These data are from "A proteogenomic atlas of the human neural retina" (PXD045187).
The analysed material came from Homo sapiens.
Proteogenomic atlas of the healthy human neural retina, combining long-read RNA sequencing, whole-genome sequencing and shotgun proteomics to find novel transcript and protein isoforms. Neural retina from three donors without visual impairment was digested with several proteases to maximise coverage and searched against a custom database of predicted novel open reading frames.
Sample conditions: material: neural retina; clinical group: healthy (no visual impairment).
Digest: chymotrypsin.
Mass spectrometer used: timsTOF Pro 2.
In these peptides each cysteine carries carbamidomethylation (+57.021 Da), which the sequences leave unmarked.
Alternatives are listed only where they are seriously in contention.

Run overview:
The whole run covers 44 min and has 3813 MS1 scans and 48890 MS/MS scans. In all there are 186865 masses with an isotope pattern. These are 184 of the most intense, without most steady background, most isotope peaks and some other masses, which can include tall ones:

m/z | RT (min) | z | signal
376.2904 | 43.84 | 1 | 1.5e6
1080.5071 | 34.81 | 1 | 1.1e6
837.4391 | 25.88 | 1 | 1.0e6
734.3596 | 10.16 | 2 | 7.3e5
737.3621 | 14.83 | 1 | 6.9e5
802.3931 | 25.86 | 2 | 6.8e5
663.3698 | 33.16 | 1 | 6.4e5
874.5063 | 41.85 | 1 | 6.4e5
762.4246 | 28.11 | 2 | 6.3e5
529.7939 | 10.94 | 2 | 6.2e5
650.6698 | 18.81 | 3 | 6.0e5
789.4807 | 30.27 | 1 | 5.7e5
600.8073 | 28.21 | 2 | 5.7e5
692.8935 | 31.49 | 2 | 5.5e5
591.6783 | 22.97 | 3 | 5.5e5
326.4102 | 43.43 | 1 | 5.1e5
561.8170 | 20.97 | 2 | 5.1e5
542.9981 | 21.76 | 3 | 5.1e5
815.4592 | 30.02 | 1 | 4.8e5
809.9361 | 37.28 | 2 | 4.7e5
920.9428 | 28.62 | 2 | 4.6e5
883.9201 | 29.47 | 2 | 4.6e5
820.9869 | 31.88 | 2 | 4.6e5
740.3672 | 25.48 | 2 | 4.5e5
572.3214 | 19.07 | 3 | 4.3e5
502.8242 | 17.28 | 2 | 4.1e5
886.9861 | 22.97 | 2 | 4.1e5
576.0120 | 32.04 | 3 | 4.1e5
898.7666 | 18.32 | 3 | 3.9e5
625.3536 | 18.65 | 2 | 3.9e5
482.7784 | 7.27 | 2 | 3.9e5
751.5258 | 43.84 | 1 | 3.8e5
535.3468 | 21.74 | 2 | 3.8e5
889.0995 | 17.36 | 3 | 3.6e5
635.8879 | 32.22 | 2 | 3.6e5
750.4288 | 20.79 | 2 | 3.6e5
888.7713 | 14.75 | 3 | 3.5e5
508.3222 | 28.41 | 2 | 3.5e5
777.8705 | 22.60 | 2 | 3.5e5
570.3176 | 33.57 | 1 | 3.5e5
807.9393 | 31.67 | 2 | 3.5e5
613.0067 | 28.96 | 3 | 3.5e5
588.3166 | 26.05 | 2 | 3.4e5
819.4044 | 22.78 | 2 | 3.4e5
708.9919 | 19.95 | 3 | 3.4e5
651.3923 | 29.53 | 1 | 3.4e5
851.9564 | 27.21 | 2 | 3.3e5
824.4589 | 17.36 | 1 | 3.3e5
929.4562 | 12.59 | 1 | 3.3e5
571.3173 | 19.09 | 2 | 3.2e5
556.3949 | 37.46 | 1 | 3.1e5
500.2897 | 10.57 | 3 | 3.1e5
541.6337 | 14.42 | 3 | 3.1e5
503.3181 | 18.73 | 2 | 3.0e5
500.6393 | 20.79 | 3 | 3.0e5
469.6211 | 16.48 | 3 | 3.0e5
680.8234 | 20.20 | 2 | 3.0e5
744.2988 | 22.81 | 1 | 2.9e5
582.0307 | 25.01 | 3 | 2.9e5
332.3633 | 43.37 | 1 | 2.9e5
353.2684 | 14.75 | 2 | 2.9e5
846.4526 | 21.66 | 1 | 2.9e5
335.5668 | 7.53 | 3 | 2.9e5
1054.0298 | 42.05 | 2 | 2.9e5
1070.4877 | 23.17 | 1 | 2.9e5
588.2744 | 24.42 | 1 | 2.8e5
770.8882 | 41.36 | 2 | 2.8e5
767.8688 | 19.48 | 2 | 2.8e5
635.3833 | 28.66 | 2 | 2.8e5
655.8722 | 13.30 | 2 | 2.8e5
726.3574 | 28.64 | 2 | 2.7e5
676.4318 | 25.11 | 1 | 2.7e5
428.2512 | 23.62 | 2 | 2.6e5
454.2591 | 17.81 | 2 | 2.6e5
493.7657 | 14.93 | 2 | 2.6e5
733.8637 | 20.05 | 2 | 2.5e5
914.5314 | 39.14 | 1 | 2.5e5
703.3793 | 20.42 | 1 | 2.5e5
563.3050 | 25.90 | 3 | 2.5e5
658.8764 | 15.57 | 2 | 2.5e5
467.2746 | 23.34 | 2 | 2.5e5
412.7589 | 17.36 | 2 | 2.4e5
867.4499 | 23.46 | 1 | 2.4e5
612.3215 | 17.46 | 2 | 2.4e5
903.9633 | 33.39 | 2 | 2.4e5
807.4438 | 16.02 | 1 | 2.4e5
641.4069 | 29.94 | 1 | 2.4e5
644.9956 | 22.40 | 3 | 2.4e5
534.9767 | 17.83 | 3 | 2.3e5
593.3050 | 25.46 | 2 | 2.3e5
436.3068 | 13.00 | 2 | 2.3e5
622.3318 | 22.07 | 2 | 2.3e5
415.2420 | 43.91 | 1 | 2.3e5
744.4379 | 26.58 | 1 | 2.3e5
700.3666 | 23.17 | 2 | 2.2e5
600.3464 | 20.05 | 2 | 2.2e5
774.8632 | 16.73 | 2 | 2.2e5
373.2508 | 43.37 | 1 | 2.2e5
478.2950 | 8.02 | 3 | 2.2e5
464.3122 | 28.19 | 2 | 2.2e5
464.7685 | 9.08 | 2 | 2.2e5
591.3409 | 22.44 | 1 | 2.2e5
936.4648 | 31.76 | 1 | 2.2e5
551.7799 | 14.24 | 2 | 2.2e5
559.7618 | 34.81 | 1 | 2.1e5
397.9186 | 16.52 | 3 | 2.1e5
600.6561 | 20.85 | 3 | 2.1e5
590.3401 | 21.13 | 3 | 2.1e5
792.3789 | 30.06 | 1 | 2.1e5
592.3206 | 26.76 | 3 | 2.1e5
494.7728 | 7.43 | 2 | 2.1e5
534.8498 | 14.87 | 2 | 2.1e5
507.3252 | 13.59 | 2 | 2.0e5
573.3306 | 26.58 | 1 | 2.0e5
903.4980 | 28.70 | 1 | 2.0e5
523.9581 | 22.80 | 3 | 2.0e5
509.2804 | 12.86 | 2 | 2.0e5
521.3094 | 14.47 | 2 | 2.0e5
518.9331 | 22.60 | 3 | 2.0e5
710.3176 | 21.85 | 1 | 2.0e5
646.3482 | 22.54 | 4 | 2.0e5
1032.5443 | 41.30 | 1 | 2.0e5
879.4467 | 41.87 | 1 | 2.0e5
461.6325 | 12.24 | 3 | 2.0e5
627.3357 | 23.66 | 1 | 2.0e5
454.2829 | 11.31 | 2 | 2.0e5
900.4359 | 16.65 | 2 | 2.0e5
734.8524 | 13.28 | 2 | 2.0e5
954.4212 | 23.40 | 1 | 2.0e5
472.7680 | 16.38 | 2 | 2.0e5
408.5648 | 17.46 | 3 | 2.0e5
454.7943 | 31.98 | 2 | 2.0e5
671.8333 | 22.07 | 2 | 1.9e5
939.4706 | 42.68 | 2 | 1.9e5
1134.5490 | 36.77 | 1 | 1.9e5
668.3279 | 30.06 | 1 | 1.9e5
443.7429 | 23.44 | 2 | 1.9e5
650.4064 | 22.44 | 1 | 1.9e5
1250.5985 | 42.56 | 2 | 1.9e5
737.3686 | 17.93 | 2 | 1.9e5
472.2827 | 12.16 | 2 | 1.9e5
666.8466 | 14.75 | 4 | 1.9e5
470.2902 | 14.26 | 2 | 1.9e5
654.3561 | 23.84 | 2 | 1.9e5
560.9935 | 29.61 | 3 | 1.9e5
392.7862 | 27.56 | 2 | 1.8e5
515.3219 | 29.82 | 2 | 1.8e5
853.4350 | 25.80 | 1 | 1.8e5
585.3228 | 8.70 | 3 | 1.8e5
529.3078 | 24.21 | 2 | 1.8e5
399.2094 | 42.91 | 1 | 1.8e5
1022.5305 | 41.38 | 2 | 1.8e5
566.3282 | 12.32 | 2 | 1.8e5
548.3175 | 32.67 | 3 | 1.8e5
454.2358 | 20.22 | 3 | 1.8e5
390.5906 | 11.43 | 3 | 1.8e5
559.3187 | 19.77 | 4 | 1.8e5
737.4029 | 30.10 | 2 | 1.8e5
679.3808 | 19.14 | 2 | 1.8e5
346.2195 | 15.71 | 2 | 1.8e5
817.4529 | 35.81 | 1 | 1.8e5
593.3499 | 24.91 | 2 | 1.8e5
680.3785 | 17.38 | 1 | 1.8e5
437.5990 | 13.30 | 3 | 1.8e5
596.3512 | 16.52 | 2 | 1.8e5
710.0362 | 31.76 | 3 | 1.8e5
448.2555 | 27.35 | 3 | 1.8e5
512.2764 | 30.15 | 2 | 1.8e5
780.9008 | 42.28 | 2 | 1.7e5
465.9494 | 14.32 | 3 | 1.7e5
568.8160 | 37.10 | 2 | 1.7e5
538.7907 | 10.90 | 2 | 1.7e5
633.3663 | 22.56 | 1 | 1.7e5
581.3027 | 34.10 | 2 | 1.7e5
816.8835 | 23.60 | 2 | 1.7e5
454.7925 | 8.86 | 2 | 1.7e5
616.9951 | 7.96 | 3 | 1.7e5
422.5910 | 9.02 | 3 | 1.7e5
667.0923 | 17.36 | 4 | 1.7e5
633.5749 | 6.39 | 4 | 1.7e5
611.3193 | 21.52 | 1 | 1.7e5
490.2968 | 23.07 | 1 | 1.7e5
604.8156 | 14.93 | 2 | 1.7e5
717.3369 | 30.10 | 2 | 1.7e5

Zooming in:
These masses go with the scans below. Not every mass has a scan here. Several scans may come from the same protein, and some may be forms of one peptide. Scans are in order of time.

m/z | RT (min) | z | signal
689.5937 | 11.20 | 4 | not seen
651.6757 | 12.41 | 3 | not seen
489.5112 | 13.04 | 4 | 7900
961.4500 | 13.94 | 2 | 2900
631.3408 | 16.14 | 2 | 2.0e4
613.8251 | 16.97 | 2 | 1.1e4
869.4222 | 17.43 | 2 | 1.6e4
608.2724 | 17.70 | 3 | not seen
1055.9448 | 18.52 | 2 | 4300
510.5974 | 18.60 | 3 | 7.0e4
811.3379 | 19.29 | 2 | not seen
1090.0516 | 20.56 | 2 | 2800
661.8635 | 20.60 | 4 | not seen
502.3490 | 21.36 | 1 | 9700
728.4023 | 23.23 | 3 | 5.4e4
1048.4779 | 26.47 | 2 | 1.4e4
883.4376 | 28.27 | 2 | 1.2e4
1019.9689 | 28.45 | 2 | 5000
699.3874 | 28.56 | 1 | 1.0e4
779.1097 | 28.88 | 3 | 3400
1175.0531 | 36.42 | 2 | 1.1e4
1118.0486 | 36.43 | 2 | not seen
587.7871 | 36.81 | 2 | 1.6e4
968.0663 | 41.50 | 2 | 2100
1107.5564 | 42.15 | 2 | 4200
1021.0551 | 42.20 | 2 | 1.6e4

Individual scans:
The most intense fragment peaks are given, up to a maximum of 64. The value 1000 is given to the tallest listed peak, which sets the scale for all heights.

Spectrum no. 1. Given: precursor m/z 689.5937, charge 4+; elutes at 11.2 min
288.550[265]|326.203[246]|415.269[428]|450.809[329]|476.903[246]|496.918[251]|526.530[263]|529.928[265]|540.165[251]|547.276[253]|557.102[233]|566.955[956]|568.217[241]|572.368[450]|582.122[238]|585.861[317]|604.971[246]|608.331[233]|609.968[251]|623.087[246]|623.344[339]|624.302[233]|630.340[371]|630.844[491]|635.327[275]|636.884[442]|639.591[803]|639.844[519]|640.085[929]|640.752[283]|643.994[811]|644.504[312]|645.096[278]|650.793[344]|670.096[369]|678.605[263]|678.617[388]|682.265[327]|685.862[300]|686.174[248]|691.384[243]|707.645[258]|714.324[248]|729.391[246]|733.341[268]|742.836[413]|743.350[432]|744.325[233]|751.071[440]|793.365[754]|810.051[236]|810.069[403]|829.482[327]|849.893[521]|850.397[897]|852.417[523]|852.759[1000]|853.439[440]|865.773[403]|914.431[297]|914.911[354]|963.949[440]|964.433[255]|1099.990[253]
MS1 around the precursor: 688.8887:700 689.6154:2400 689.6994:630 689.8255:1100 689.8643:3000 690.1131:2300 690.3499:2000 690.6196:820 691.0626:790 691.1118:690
Candidate: TVKTKDGVVEITGKHEERQDEHGY
Confidence: 0.90
Protein: Heat shock protein beta-1 (HSPB1, P04792)
Explained peaks:
566.96 y14^3+
585.86 b11^2+
609.97 y15^3+
714.32 y11^2+
733.34 y19^3+
742.84 y12^2+
743.35 y12^2+ iso1
751.07 b20^3+
793.37 y13^2+
829.48 b8
849.89 y14^2+
850.40 y14^2+ iso1
852.42 y22^3+
852.76 y22^3+ iso1
853.44 b16-NH3^2+
914.43 y15^2+
963.95 y16^2+

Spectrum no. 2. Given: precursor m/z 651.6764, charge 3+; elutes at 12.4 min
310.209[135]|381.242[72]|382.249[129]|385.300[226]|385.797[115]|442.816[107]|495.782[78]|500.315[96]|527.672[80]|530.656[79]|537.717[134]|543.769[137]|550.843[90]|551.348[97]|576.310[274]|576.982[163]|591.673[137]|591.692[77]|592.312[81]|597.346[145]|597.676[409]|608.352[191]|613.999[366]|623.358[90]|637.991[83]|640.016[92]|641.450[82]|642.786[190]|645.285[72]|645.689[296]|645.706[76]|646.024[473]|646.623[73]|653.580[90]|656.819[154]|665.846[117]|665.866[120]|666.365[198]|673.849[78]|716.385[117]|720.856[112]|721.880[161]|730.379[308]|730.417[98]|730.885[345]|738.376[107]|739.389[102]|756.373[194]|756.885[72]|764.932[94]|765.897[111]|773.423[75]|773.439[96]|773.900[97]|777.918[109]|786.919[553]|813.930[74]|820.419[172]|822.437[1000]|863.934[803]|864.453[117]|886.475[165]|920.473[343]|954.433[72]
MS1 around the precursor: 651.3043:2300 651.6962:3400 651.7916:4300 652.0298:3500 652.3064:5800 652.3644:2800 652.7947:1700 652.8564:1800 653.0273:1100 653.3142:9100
Candidate: ILSKAKKDDTDDEIAKY
Confidence: 0.99
Protein: Calnexin (CANX, P27824)
Explained peaks:
500.32 b9^2+
550.84 b10^2+
551.35 b10^2+ iso1
608.35 b11^2+
614.00 y16^3+
623.36 y5
641.45 b6
645.69 p-H2O^3+
646.02 p-NH3^3+
656.82 y11^2+
665.85 b12^2+
720.86 y12^2+
721.88 b13-NH3^2+
730.38 b13^2+
730.89 b13^2+ iso1
738.38 y6
739.39 y6 iso1
756.37 y13^2+
756.89 y13^2+ iso1
777.92 b14-H2O^2+
786.92 b14^2+
813.93 b15-NH3^2+
820.42 y14^2+
822.44 b15^2+
863.93 y15^2+
886.48 b16^2+
920.47 y16^2+
954.43 y8

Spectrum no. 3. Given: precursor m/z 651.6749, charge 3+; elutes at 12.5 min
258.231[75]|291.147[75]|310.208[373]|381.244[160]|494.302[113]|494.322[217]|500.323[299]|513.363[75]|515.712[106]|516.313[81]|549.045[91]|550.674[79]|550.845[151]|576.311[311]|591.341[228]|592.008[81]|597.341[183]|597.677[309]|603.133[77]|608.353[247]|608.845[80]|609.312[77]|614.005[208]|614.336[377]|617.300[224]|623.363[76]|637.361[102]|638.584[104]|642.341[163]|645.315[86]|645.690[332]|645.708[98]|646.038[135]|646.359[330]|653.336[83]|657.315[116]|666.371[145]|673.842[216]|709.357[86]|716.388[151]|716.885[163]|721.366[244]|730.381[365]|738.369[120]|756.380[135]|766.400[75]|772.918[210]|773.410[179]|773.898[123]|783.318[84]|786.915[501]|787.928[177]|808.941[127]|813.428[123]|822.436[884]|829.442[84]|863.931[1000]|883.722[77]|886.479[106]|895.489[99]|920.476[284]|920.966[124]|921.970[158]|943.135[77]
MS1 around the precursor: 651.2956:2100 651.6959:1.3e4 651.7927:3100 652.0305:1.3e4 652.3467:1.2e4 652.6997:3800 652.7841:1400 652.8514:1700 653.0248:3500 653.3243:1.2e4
The same precursor as scan 2 and at about the same time. The peaks in common include that scan's b14^2+, b15^2+, b16^2+, y5, y6, y13^2+, y15^2+ and y16^2+.
Candidate: ILSKAKKDDTDDEIAKY
Confidence: 0.99
Protein: Calnexin (CANX, P27824)
Explained peaks:
494.30 y4
513.36 b5
550.85 b10^2+
608.35 b11^2+
608.85 b11^2+ iso1
623.36 y5
645.69 p-H2O^3+
657.32 b12-NH3^2+
721.37 y6-NH3
730.38 b13^2+
738.37 y6
756.38 y13^2+
786.92 b14^2+
813.43 b15-H2O^2+
822.44 b15^2+
863.93 y15^2+
886.48 b16^2+
920.48 y16^2+
920.97 y16^2+ iso1

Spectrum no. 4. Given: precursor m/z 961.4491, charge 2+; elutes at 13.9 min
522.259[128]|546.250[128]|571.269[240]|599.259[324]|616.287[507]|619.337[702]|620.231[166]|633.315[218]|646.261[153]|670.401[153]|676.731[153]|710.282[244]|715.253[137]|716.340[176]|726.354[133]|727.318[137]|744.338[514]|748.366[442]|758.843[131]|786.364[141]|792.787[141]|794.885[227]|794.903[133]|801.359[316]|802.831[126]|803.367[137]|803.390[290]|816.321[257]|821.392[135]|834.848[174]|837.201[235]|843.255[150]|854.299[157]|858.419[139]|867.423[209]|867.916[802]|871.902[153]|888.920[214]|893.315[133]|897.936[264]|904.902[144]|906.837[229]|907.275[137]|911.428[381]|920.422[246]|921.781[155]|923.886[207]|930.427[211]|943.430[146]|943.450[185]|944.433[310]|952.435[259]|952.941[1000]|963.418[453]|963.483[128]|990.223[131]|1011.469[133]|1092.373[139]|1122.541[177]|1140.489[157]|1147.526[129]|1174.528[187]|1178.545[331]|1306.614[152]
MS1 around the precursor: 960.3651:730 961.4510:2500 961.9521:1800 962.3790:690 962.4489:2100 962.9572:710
Candidate: TSQNNAQGPLYEQRSTQ
Confidence: 0.99
Protein: Ubiquitin-associated protein 2-like (UBAP2L, Q14157)
Explained peaks:
599.26 b6-NH3
616.29 b6
619.34 y5
716.34 a7
727.32 b7-NH3
744.34 b7
748.37 y6
794.89 y14-NH3^2+
801.36 b8
803.39 y14^2+
858.42 y15-H2O^2+
867.42 y15^2+
911.43 y7
952.44 p-H2O^2+
952.94 p-NH3^2+
1011.47 b10
1174.53 b11
1178.55 y10
1306.61 y11

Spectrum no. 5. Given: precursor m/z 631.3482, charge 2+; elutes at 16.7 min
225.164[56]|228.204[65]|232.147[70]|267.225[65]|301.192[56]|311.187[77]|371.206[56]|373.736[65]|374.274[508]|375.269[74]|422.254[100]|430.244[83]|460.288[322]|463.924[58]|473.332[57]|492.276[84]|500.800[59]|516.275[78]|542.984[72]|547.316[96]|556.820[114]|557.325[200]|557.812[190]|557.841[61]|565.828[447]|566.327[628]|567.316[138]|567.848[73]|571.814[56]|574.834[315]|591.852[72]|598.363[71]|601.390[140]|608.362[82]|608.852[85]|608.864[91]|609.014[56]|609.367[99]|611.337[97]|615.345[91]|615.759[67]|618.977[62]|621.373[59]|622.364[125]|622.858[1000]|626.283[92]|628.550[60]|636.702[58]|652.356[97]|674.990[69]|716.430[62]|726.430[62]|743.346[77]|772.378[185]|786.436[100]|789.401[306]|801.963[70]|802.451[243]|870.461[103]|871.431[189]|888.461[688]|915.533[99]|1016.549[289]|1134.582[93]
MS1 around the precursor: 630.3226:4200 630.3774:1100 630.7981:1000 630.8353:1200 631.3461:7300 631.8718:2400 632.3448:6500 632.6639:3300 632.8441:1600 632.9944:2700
Candidate: KSMISNQVKNL
Confidence: 0.99
Protein: Complexin-4 (CPLX4, Q7Z7G2)
Explained peaks:
301.19 y5^2+
473.33 y4
547.32 b5
556.82 b10-H2O^2+
565.83 b10^2+
566.33 b10^2+ iso1
567.32 y10^2+
601.39 y5
622.36 p-H2O^2+
622.86 p-NH3^2+
772.38 b7-NH3
789.40 b7
802.45 y7
870.46 b8-H2O
871.43 b8-NH3
888.46 b8
915.53 y8
1016.55 b9

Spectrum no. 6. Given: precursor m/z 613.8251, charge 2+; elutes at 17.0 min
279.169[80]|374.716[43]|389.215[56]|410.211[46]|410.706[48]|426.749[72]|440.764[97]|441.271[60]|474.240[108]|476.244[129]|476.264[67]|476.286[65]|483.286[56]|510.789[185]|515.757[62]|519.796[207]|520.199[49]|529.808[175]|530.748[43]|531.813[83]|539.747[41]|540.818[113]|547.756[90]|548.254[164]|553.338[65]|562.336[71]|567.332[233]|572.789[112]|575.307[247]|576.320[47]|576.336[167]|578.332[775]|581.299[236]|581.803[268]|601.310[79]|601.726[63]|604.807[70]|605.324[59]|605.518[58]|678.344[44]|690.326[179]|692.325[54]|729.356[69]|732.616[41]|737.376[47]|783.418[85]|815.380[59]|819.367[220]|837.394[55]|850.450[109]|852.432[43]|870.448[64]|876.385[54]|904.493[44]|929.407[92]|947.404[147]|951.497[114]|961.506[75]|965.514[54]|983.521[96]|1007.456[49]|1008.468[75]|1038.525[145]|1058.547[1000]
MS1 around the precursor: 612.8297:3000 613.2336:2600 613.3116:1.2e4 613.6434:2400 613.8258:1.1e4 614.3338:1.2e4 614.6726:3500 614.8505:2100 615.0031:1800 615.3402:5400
Candidate: APPGGRSNITSLG
Confidence: 0.99
Protein: Dihydropyrimidinase-related protein 1 (CRMP1, Q14194)
Explained peaks:
476.24 b10^2+
576.32 b12^2+
578.33 y12^2+
604.81 p-H2O^2+
605.32 p-NH3^2+
737.38 b8
850.45 b9
904.49 y9
951.50 b10
961.51 y10
1038.53 b11
1058.55 y11

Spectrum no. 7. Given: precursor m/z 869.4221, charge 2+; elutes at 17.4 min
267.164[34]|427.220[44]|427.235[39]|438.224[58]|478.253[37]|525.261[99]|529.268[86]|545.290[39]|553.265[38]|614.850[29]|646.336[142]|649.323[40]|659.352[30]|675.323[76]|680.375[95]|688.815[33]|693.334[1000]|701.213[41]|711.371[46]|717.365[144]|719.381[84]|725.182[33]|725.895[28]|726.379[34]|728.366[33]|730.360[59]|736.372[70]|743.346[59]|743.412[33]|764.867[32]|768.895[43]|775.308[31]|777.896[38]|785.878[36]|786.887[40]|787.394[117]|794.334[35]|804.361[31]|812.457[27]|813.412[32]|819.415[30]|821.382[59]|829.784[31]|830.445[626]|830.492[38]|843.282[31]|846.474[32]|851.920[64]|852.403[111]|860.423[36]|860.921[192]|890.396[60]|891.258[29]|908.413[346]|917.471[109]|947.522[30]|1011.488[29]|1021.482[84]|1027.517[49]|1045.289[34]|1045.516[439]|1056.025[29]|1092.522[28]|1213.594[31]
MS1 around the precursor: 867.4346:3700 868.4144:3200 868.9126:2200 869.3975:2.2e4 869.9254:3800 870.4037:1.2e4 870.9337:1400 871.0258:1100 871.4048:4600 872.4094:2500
Candidate: SNSKQTAISQPASGNTF
Confidence: 0.99
Protein: Ubiquitin-associated protein 2-like (UBAP2L, Q14157)
Explained peaks:
646.34 b6
675.32 y7-H2O
693.33 y7
717.37 b7
736.37 b15^2+
768.90 y15^2+
777.90 b16-H2O^2+
786.89 b16^2+
804.36 y8-NH3
812.46 b8-H2O
813.41 b8-NH3
821.38 y8
830.45 b8
860.42 p-H2O^2+
860.92 p-NH3^2+
890.40 y9-H2O
908.41 y9
917.47 b9
1021.48 y10
1027.52 b10-H2O
1045.52 b10
1092.52 y11
1213.59 b12

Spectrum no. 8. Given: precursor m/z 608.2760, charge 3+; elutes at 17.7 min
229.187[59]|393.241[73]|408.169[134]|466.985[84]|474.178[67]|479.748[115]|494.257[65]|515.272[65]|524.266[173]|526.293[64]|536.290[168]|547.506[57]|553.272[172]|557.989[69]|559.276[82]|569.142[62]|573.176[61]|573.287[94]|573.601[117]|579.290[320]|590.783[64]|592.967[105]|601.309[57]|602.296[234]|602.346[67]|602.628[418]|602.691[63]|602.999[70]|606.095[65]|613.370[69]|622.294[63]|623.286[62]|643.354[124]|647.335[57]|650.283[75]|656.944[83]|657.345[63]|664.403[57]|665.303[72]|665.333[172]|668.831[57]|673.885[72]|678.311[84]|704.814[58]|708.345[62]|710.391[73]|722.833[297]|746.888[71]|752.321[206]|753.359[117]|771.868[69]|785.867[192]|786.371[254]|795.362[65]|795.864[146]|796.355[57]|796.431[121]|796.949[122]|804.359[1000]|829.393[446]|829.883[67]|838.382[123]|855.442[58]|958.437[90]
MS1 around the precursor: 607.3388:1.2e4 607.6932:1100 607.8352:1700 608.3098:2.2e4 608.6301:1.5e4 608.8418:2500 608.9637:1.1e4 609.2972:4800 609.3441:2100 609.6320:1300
Candidate: SKYDEELEGERPHSF
Confidence: 0.99
Protein: U4/U6.U5 tri-snRNP-associated protein 1 (SART1, O43290)
Explained peaks:
536.29 y9^2+
590.78 b10^2+
602.30 p-H2O^3+
602.63 p-NH3^3+
623.29 b5
643.35 y5
665.30 y11^2+
668.83 b11^2+
708.35 b12-H2O^2+
722.83 y12^2+
752.32 b6
785.87 b13^2+
786.37 b13^2+ iso1
795.36 y13-H2O^2+
795.86 y13-NH3^2+
796.36 y13-NH3^2+ iso1
804.36 y13^2+
829.39 y7
958.44 y8

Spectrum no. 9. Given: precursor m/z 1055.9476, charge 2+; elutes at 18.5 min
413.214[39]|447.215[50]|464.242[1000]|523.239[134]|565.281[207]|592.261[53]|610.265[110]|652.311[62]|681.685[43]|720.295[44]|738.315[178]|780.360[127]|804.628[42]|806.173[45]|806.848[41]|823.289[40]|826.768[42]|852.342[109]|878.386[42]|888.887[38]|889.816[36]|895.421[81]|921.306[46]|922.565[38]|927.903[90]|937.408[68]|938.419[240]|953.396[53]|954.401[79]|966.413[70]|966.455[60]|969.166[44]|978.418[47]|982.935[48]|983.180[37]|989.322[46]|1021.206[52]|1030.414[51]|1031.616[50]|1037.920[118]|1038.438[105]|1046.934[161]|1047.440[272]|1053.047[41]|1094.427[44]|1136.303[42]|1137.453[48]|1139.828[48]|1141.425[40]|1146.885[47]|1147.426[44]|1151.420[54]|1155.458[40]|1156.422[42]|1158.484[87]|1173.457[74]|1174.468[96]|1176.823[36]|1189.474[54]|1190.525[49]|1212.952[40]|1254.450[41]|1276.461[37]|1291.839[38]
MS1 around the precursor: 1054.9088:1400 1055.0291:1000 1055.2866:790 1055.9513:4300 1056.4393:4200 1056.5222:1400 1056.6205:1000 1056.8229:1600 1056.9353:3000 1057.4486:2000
Candidate: SSYGQSQNTGYGTQSTPQGY
Confidence: 0.90
Protein: RNA-binding protein FUS (FUS, P35637)
Explained peaks:
565.28 y5
610.27 b6
652.31 y6
720.30 b7-H2O
738.32 b7
780.36 y7
852.34 b8
938.42 y9
953.40 b9
1046.93 p-H2O^2+
1047.44 p-NH3^2+
1155.46 b11-H2O
1156.42 b11-NH3
1158.48 y11
1173.46 b11
1174.47 b11 iso1

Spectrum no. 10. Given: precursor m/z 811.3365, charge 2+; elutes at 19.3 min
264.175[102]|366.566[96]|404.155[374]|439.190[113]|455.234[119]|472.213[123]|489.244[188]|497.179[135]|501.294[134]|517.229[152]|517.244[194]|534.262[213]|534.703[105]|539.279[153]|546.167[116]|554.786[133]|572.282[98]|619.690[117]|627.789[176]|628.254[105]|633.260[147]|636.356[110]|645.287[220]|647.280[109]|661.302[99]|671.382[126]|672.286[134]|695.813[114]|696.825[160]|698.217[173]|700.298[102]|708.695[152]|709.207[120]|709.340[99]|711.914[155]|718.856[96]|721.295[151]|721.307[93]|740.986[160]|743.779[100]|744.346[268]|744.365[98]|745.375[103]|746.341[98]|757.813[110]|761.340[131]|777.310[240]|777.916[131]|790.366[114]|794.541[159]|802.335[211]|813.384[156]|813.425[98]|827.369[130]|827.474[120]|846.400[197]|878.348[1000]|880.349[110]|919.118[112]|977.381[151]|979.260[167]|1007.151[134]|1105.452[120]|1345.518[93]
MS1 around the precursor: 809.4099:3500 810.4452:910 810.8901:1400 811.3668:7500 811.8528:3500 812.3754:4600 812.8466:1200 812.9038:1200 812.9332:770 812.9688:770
Candidate: ACGDLQVTGSGHCPY
Confidence: 0.99
Protein: Dihydropyrimidinase-related protein 1 (CRMP1, Q14194)
Explained peaks:
517.23 b5
628.25 b6-NH3
633.26 y5
645.29 b6
672.29 b13^2+
695.81 y13^2+
744.35 b7
777.31 y7
802.34 p-H2O^2+
827.37 b8-H2O
878.35 y8
977.38 y9
1105.45 y10

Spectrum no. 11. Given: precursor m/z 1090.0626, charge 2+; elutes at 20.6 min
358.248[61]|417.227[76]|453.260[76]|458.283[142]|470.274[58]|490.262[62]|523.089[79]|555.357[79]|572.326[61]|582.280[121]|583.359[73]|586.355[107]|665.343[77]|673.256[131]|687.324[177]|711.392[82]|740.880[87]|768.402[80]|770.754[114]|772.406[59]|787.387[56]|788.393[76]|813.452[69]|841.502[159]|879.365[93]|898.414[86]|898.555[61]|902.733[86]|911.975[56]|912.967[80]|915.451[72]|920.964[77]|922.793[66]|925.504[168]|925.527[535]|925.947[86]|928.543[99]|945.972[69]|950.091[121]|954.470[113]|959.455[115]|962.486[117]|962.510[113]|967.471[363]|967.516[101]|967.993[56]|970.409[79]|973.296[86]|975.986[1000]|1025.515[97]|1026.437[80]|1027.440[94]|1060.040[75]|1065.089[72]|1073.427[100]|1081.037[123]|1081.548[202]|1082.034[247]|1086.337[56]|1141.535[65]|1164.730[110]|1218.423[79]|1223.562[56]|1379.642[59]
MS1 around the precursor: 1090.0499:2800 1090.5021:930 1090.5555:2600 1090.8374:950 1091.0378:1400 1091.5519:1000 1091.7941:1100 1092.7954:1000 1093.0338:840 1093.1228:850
Candidate: NAQRIQTLPNQNQSQTQPL
Confidence: 0.90
Protein: Cell division cycle and apoptosis regulator protein 1 (CCAR1, Q8IX12)
Explained peaks:
711.39 b6
788.39 b14-H2O^2+
898.41 y8-NH3
911.98 b16^2+
915.45 y8
925.53 b8
967.47 b17-NH3^2+
975.99 b17^2+
1025.52 y9-H2O
1081.04 p-H2O^2+
1081.55 p-NH3^2+
1082.03 p-NH3^2+ iso1

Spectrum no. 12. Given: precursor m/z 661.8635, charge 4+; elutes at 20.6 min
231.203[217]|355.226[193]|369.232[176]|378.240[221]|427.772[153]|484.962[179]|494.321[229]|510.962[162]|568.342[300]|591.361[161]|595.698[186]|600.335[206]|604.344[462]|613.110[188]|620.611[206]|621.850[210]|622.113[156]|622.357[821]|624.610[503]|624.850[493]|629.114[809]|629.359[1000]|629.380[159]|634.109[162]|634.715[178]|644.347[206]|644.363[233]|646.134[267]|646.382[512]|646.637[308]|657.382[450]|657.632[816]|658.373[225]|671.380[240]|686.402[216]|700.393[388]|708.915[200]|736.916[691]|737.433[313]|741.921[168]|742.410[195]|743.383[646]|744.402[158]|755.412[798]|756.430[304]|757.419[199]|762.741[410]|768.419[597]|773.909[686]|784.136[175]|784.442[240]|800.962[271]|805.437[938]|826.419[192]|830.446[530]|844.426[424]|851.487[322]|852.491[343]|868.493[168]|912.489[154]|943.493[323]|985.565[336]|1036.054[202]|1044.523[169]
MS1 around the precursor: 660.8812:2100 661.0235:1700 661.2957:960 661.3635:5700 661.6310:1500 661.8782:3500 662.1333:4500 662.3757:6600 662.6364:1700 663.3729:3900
Candidate: VERSAAETVTKGGIM[Oxidation]LPEKSQGKVL
Confidence: 0.90
Protein: 10 kDa heat shock protein, mitochondrial (HSPE1, P61604)
Explained peaks:
634.72 y18^3+
657.38 p-H2O^4+
657.63 p-NH3^4+
671.38 y12-NH3^2+
700.39 b14^2+
736.92 y14^2+
743.38 b7
762.74 b22^3+
773.91 b15^2+
800.96 y15^2+
805.44 b23^3+
826.42 b8-H2O
830.45 b16^2+
844.43 b8
851.49 y16^2+
943.49 b9
985.57 y9
1044.52 b10

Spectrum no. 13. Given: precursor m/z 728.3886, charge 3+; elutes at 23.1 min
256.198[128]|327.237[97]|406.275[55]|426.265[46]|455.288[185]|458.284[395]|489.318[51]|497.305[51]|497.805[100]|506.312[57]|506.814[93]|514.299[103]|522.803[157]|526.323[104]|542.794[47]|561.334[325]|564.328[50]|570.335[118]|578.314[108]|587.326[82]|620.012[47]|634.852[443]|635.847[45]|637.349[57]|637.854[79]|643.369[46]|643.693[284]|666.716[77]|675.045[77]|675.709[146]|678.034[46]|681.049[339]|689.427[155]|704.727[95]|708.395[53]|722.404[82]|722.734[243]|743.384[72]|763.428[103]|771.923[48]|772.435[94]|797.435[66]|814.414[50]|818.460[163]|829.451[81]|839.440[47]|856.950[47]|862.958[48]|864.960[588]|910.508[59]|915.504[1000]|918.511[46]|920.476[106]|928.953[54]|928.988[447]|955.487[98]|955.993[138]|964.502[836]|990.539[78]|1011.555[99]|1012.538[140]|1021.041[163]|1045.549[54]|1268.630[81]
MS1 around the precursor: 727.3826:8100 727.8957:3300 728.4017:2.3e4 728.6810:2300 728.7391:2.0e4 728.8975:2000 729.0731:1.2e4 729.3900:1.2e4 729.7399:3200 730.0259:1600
Candidate: AAIAQADRLTQEPESIRKW
Confidence: 0.99
Protein: Clathrin light chain B (CLTB, P09497)
Explained peaks:
578.31 y9-NH3^2+
634.85 b12^2+
637.35 y10^2+
637.85 y10^2+ iso1
689.43 y5
722.40 p-H2O^3+
722.73 p-NH3^3+
763.43 y12-NH3^2+
771.92 y12^2+
797.44 b8
818.46 y6
829.45 y13^2+
839.44 b16-NH3^2+
864.96 y14^2+
910.51 b9
915.50 y7
920.48 y15-NH3^2+
928.99 y15^2+
955.49 y16-H2O^2+
955.99 y16-NH3^2+
964.50 y16^2+
1011.56 b10
1012.54 y17-NH3^2+
1021.04 y17^2+
1268.63 b12

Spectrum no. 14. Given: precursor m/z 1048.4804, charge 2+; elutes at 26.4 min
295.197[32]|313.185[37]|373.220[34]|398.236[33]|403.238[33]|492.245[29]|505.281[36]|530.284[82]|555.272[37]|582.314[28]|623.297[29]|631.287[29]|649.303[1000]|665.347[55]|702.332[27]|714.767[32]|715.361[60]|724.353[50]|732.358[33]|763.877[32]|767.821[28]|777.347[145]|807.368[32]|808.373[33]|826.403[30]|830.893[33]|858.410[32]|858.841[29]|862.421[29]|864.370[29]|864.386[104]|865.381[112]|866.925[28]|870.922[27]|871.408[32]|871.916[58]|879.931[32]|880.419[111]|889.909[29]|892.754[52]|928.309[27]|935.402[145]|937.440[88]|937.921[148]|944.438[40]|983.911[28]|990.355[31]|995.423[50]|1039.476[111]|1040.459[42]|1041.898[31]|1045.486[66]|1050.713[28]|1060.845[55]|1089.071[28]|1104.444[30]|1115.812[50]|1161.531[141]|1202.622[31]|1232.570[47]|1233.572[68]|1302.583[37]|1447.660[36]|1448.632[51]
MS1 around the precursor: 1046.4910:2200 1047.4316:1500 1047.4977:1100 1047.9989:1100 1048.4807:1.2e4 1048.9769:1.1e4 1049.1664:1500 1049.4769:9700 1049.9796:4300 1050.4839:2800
Candidate: GGSVTGATCKELASQPDVDGF
Confidence: 0.90
Protein: Triosephosphate isomerase (TPI1, P60174)
Explained peaks:
631.29 b8
649.30 y6
715.36 b15-H2O^2+
724.35 b15^2+
763.88 b16-H2O^2+
777.35 y7
864.37 y8
870.92 b18-H2O^2+
871.41 b18-NH3^2+
871.92 b18-NH3^2+ iso1
879.93 b18^2+
889.91 y17-NH3^2+
935.40 y9
937.44 b19^2+
1039.48 p-H2O^2+
1161.53 b12
1232.57 b13
1233.57 b13 iso1
1302.58 b14-NH3
1447.66 b15
1448.63 y13-NH3

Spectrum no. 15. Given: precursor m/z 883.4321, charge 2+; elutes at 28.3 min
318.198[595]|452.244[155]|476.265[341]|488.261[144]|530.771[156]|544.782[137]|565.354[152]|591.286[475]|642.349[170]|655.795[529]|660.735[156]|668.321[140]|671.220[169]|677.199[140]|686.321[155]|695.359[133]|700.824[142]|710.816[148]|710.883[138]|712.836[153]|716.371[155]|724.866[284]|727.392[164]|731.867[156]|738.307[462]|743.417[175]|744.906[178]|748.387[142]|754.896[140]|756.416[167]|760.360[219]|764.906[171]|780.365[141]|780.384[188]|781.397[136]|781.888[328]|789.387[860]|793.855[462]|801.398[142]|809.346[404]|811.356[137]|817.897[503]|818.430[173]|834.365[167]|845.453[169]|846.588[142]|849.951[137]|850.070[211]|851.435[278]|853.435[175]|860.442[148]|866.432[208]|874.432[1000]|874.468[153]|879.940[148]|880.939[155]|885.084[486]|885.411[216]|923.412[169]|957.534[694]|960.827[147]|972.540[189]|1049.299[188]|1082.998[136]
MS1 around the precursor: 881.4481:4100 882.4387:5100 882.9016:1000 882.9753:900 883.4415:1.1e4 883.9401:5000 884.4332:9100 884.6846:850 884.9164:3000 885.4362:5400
Candidate: LGESTVRTIAM[Oxidation]DGTEGL
Confidence: 0.85
Other contenders: none of these 0.15
Protein: ATP synthase F(1) complex subunit beta, mitochondrial (ATP5F1B, P06576)
Explained peaks:
724.87 b14^2+
738.31 y7
743.42 b7
780.38 b15-H2O^2+
789.39 b15^2+
809.35 y8
817.90 b16^2+
874.43 p-H2O^2+

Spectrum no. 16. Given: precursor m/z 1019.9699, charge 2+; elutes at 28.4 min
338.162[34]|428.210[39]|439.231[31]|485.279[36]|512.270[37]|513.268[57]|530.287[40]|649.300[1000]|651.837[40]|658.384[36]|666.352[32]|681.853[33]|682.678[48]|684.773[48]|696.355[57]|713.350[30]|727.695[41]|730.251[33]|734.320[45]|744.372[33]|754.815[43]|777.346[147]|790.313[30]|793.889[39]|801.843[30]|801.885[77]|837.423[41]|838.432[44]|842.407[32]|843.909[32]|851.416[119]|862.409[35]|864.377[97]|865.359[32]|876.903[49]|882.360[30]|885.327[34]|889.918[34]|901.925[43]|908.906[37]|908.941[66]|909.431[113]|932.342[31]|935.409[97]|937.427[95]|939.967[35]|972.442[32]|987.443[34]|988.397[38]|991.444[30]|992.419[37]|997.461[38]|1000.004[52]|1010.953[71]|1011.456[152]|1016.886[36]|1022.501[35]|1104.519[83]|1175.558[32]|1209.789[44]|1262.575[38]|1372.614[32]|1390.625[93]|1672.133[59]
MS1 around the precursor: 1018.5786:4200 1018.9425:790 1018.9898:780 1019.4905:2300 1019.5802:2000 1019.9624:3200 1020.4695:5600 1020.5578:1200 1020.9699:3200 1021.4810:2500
Compared with scan 14, this peptide measures about 57.02 Da lighter. The peaks in common include that scan's y6, y7, y8 and y9. Shifted by that mass, divided by the ion's charge: scan 14's b12 to 1104.52 (b11 here), b13 to 1175.56 (b12 here), b15 to 1390.63 (b14 here), b18^2+ to 851.42 (b17^2+ here).
Candidate: GSVTGATCKELASQPDVDGF
Confidence: 0.90
Explained peaks:
649.30 y6
734.32 b8
744.37 b15^2+
777.35 y7
801.89 b16^2+
842.41 b17-H2O^2+
851.42 b17^2+
862.41 b9
864.38 y8
889.92 y17-NH3^2+
908.91 b18^2+
935.41 y9
937.43 b19^2+
991.44 b10
1010.95 p-H2O^2+
1011.46 p-NH3^2+
1104.52 b11
1175.56 b12
1262.58 b13
1372.61 b14-H2O
1390.63 b14

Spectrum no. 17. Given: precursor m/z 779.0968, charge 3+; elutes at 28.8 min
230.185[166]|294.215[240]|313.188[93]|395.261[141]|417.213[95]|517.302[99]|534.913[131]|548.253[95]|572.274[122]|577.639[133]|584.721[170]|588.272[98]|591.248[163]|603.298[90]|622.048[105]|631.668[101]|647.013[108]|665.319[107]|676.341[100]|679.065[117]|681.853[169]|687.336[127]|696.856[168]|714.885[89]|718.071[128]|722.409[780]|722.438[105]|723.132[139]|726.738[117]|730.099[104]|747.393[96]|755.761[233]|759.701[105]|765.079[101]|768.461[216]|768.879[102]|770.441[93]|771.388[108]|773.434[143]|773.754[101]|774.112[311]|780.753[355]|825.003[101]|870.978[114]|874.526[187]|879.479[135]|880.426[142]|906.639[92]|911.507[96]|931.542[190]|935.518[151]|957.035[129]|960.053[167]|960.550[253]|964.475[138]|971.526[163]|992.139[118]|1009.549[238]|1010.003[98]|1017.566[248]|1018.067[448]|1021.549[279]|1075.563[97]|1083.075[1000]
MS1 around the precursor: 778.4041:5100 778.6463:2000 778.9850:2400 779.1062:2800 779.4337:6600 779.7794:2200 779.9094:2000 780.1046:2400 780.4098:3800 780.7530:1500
Candidate: AVMDGNVITAKRTAAVSAIATKF
Confidence: 0.90
Protein: Ketimine reductase mu-crystallin (CRYM, Q14894)
Explained peaks:
714.89 b14^2+
768.46 y15^2+
773.43 p-NH3^3+
825.00 y16^2+
874.53 y17^2+
931.54 y18^2+
935.52 b19^2+
960.05 y19^2+
960.55 y10-H2O
1017.57 y20^2+
1018.07 y20^2+ iso1
1021.55 b21^2+
1083.08 y21^2+

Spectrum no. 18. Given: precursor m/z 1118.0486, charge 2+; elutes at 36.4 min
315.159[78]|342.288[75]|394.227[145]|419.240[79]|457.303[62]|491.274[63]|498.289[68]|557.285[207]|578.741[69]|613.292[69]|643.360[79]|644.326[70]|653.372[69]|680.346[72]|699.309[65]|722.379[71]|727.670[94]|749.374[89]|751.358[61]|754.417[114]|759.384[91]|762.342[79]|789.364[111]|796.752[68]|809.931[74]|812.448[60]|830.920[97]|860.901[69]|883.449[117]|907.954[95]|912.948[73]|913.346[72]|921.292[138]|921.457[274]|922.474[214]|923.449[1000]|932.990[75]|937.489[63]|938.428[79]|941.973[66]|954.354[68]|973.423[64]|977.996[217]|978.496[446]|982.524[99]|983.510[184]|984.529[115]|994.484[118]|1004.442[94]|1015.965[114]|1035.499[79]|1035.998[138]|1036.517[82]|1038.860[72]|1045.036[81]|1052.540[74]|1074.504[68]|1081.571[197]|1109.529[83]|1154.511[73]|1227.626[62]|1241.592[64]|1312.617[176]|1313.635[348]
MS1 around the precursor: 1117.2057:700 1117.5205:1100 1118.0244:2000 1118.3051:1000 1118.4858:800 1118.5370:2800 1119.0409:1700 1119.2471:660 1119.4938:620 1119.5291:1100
Candidate: AAKVPADTEVVCAPPTAYIDF
Confidence: 0.99
Protein: Triosephosphate isomerase (TPI1, P60174)
Explained peaks:
653.37 b7
754.42 b8
830.92 b17-H2O^2+
883.45 b9
912.95 b18-NH3^2+
921.46 b18^2+
923.45 y8
978.00 b19^2+
978.50 b19^2+ iso1
982.52 b10
994.48 y9
1035.50 b20^2+
1036.00 b20^2+ iso1
1036.52 b20^2+ iso2
1081.57 b11
1109.53 p-NH3^2+
1154.51 y10
1241.59 b12
1312.62 b13

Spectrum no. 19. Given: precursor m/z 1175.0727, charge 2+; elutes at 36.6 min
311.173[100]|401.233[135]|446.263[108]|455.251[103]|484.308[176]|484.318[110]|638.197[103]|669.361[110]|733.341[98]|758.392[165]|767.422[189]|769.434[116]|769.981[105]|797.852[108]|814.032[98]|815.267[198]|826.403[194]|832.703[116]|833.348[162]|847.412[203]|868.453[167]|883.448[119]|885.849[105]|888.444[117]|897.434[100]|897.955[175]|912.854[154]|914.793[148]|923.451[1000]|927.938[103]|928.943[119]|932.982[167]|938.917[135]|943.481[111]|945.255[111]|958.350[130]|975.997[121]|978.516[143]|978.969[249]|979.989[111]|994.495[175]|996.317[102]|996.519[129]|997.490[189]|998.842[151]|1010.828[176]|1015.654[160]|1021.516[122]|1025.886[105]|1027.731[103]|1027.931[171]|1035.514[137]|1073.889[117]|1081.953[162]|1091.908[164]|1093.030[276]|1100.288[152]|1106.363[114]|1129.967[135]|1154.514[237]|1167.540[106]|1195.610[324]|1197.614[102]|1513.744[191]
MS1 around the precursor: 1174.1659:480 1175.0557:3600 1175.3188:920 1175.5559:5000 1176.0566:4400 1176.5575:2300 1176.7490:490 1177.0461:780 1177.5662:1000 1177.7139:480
Relative to scan 18, this peptide measures about 114.05 Da heavier. Shared peaks include scan 18's y8, y9 and y10. Shifted by that mass: that scan's b7 to 767.42 (b8 here), b8 to 868.45 (b9 here), b9 to 997.49 (b10 here), b11 to 1195.61 (b12 here).
Candidate: NAAKVPADTEVVCAPPTAYIDF
Confidence: 0.90
Protein: Triosephosphate isomerase (TPI1, P60174)
Explained peaks:
767.42 b8
826.40 y7
868.45 b9
888.44 b18-NH3^2+
923.45 y8
994.50 y9
997.49 b10
1154.51 y10
1195.61 b12

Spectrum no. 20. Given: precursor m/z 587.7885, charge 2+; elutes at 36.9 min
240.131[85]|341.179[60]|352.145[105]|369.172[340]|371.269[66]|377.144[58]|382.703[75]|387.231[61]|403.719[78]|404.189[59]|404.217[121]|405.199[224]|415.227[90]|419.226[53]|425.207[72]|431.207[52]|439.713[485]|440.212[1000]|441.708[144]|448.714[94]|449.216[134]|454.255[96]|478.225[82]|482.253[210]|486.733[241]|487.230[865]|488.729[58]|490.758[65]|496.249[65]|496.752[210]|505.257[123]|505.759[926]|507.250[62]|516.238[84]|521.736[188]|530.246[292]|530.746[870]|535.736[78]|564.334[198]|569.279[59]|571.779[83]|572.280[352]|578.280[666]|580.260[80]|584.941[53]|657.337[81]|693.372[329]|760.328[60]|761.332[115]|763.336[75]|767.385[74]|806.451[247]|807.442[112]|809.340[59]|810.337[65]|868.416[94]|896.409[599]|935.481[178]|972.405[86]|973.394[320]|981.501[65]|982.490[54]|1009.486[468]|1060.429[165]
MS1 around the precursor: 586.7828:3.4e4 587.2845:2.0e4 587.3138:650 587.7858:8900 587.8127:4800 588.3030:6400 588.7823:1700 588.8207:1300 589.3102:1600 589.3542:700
Candidate: [Gln->pyro-Glu]-QQELERELF
Confidence: 0.99
Protein: ATP synthase peripheral stalk subunit F6, mitochondrial (ATP5PF, P18859)
Explained peaks:
403.72 y6^2+
439.71 b7-H2O^2+
440.21 b7-NH3^2+
448.71 b7^2+
496.25 b8-H2O^2+
496.75 b8-NH3^2+
505.26 b8^2+
564.33 y4
693.37 y5
767.39 b6
806.45 y6
807.44 y6 iso1
868.42 a7
896.41 b7
935.48 y7
981.50 a8
982.49 a8 iso1
1009.49 b8

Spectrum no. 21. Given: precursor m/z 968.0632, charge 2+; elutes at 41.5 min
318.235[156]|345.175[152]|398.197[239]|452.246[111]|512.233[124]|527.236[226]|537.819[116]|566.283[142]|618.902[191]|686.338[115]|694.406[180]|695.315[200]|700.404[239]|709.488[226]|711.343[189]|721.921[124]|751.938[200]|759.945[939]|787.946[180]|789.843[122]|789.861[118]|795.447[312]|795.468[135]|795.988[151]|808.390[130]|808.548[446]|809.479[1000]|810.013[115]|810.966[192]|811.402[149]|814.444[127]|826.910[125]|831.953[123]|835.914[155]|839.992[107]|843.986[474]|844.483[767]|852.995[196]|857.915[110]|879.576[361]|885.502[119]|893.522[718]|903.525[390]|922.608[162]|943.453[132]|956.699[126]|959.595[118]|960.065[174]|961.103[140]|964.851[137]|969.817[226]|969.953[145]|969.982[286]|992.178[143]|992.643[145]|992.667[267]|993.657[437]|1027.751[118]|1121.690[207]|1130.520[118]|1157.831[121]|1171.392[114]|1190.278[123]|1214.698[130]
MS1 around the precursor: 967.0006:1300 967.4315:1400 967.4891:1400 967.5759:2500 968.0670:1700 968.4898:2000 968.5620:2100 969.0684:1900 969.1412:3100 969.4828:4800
Candidate: LLAARAIVAIENPADVSVI
Confidence: 0.99
Protein: Small ribosomal subunit protein uS2 (RPSA, P08865) (or a close relative)
Explained peaks:
700.40 y7
709.49 b7
759.95 b15^2+
808.55 b8
809.48 b16^2+
810.97 y16-NH3^2+
814.44 y8
843.99 b17-H2O^2+
844.48 b17-NH3^2+
853.00 b17^2+
879.58 b9
893.52 b18-H2O^2+
943.45 y9
959.60 p-NH3^2+
992.67 b10
1121.69 b11

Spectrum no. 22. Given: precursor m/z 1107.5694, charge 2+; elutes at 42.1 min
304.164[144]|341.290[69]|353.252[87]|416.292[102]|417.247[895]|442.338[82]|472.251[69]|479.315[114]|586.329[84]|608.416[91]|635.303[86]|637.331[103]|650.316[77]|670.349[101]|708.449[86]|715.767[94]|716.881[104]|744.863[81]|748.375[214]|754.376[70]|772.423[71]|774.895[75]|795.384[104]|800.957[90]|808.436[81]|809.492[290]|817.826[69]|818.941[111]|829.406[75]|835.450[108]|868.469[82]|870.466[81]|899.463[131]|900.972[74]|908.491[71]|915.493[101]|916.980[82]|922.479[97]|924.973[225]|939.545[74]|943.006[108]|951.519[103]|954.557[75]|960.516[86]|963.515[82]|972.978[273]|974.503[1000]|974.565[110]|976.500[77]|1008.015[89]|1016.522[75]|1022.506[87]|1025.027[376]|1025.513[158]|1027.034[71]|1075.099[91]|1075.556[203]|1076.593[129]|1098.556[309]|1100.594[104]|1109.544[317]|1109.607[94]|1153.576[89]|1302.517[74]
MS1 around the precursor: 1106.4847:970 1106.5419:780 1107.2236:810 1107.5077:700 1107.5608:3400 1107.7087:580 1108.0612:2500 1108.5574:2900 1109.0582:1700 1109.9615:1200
Candidate: LGVM[Oxidation]PAYSAAEDALTTKLVTF
Confidence: 0.90
Protein: Ketimine reductase mu-crystallin (CRYM, Q14894)
Explained peaks:
748.38 b7
899.46 y17^2+
924.97 b18^2+
972.98 y18^2+
974.50 b19^2+
1016.52 b20-NH3^2+
1022.51 y19^2+
1025.03 b20^2+
1025.51 b20^2+ iso1
1075.56 p-CH4SO^2+
1098.56 p-H2O^2+

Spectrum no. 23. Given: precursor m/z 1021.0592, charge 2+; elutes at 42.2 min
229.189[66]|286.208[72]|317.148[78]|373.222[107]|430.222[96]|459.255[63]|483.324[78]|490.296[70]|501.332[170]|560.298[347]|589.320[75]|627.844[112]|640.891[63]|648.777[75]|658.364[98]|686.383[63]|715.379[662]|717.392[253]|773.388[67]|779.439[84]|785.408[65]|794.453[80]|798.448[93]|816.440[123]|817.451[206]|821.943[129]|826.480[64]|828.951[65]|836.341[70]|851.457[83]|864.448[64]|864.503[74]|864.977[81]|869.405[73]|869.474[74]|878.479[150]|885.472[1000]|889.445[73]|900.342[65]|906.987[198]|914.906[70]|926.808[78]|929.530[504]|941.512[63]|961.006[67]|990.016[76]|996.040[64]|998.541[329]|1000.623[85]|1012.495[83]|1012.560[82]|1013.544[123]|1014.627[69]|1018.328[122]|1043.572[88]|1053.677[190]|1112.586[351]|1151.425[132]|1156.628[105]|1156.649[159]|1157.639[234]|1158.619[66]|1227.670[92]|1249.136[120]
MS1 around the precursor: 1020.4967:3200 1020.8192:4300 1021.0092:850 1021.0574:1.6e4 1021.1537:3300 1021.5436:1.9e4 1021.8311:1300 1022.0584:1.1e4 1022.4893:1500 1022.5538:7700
Candidate: TGKTITDVINIGIGGSDLGPL
Confidence: 0.99
Protein: Glucose-6-phosphate isomerase (GPI, P06744)
Explained peaks:
658.36 y7
715.38 y8
717.39 b7
798.45 b8-H2O
816.44 b8
821.94 b17^2+
869.47 b18-H2O^2+
878.48 b18^2+
885.47 y10
906.99 b19^2+
929.53 b9
998.54 y11
1012.56 p-NH3^2+
1043.57 b10
1112.59 y12
1156.65 b11

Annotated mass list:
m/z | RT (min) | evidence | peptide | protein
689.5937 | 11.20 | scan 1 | TVKTKDGVVEITGKHEERQDEHGY | HSPB1
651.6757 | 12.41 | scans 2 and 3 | ILSKAKKDDTDDEIAKY | CANX
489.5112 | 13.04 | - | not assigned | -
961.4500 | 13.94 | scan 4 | TSQNNAQGPLYEQRSTQ | UBAP2L
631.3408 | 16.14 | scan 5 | KSMISNQVKNL | CPLX4
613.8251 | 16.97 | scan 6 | APPGGRSNITSLG | CRMP1
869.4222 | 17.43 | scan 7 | SNSKQTAISQPASGNTF | UBAP2L
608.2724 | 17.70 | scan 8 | SKYDEELEGERPHSF | SART1
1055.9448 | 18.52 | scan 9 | SSYGQSQNTGYGTQSTPQGY | FUS
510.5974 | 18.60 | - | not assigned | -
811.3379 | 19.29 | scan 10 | ACGDLQVTGSGHCPY | CRMP1
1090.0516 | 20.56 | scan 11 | NAQRIQTLPNQNQSQTQPL | CCAR1
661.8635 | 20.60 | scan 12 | VERSAAETVTKGGIM[Oxidation]LPEKSQGKVL | HSPE1
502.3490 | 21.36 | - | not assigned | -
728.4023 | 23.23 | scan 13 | AAIAQADRLTQEPESIRKW | CLTB
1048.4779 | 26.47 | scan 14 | GGSVTGATCKELASQPDVDGF | TPI1
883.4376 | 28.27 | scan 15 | LGESTVRTIAM[Oxidation]DGTEGL | ATP5F1B
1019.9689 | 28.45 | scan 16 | GSVTGATCKELASQPDVDGF | -
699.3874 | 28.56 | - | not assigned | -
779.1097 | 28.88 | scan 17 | AVMDGNVITAKRTAAVSAIATKF | CRYM
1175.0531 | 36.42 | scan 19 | NAAKVPADTEVVCAPPTAYIDF | TPI1
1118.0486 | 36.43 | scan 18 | AAKVPADTEVVCAPPTAYIDF | TPI1
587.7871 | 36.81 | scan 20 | [Gln->pyro-Glu]-QQELERELF | ATP5PF
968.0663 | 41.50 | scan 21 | LLAARAIVAIENPADVSVI | RPSA (or a close relative)
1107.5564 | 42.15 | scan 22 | LGVM[Oxidation]PAYSAAEDALTTKLVTF | CRYM
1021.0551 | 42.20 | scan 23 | TGKTITDVINIGIGGSDLGPL | GPI

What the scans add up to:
- Scans 4 and 7: 2 peptides of Ubiquitin-associated protein 2-like (UBAP2L, Q14157). These scans cover residues 317-333 and 582-598 of its 1087 residues.
- Scans 6 and 10: 2 peptides of Dihydropyrimidinase-related protein 1 (CRMP1, Q14194). These scans cover residues 322-336 and 560-572 of its 572 residues.
- Scans 14, 18 and 19: 3 peptides of Triosephosphate isomerase (TPI1, P60174). These scans cover residues 30-51 and 210-230 of its 249 residues.
- Scans 17 and 22: 2 peptides of Ketimine reductase mu-crystallin (CRYM, Q14894). These scans cover residues 59-79 and 108-130 of its 314 residues.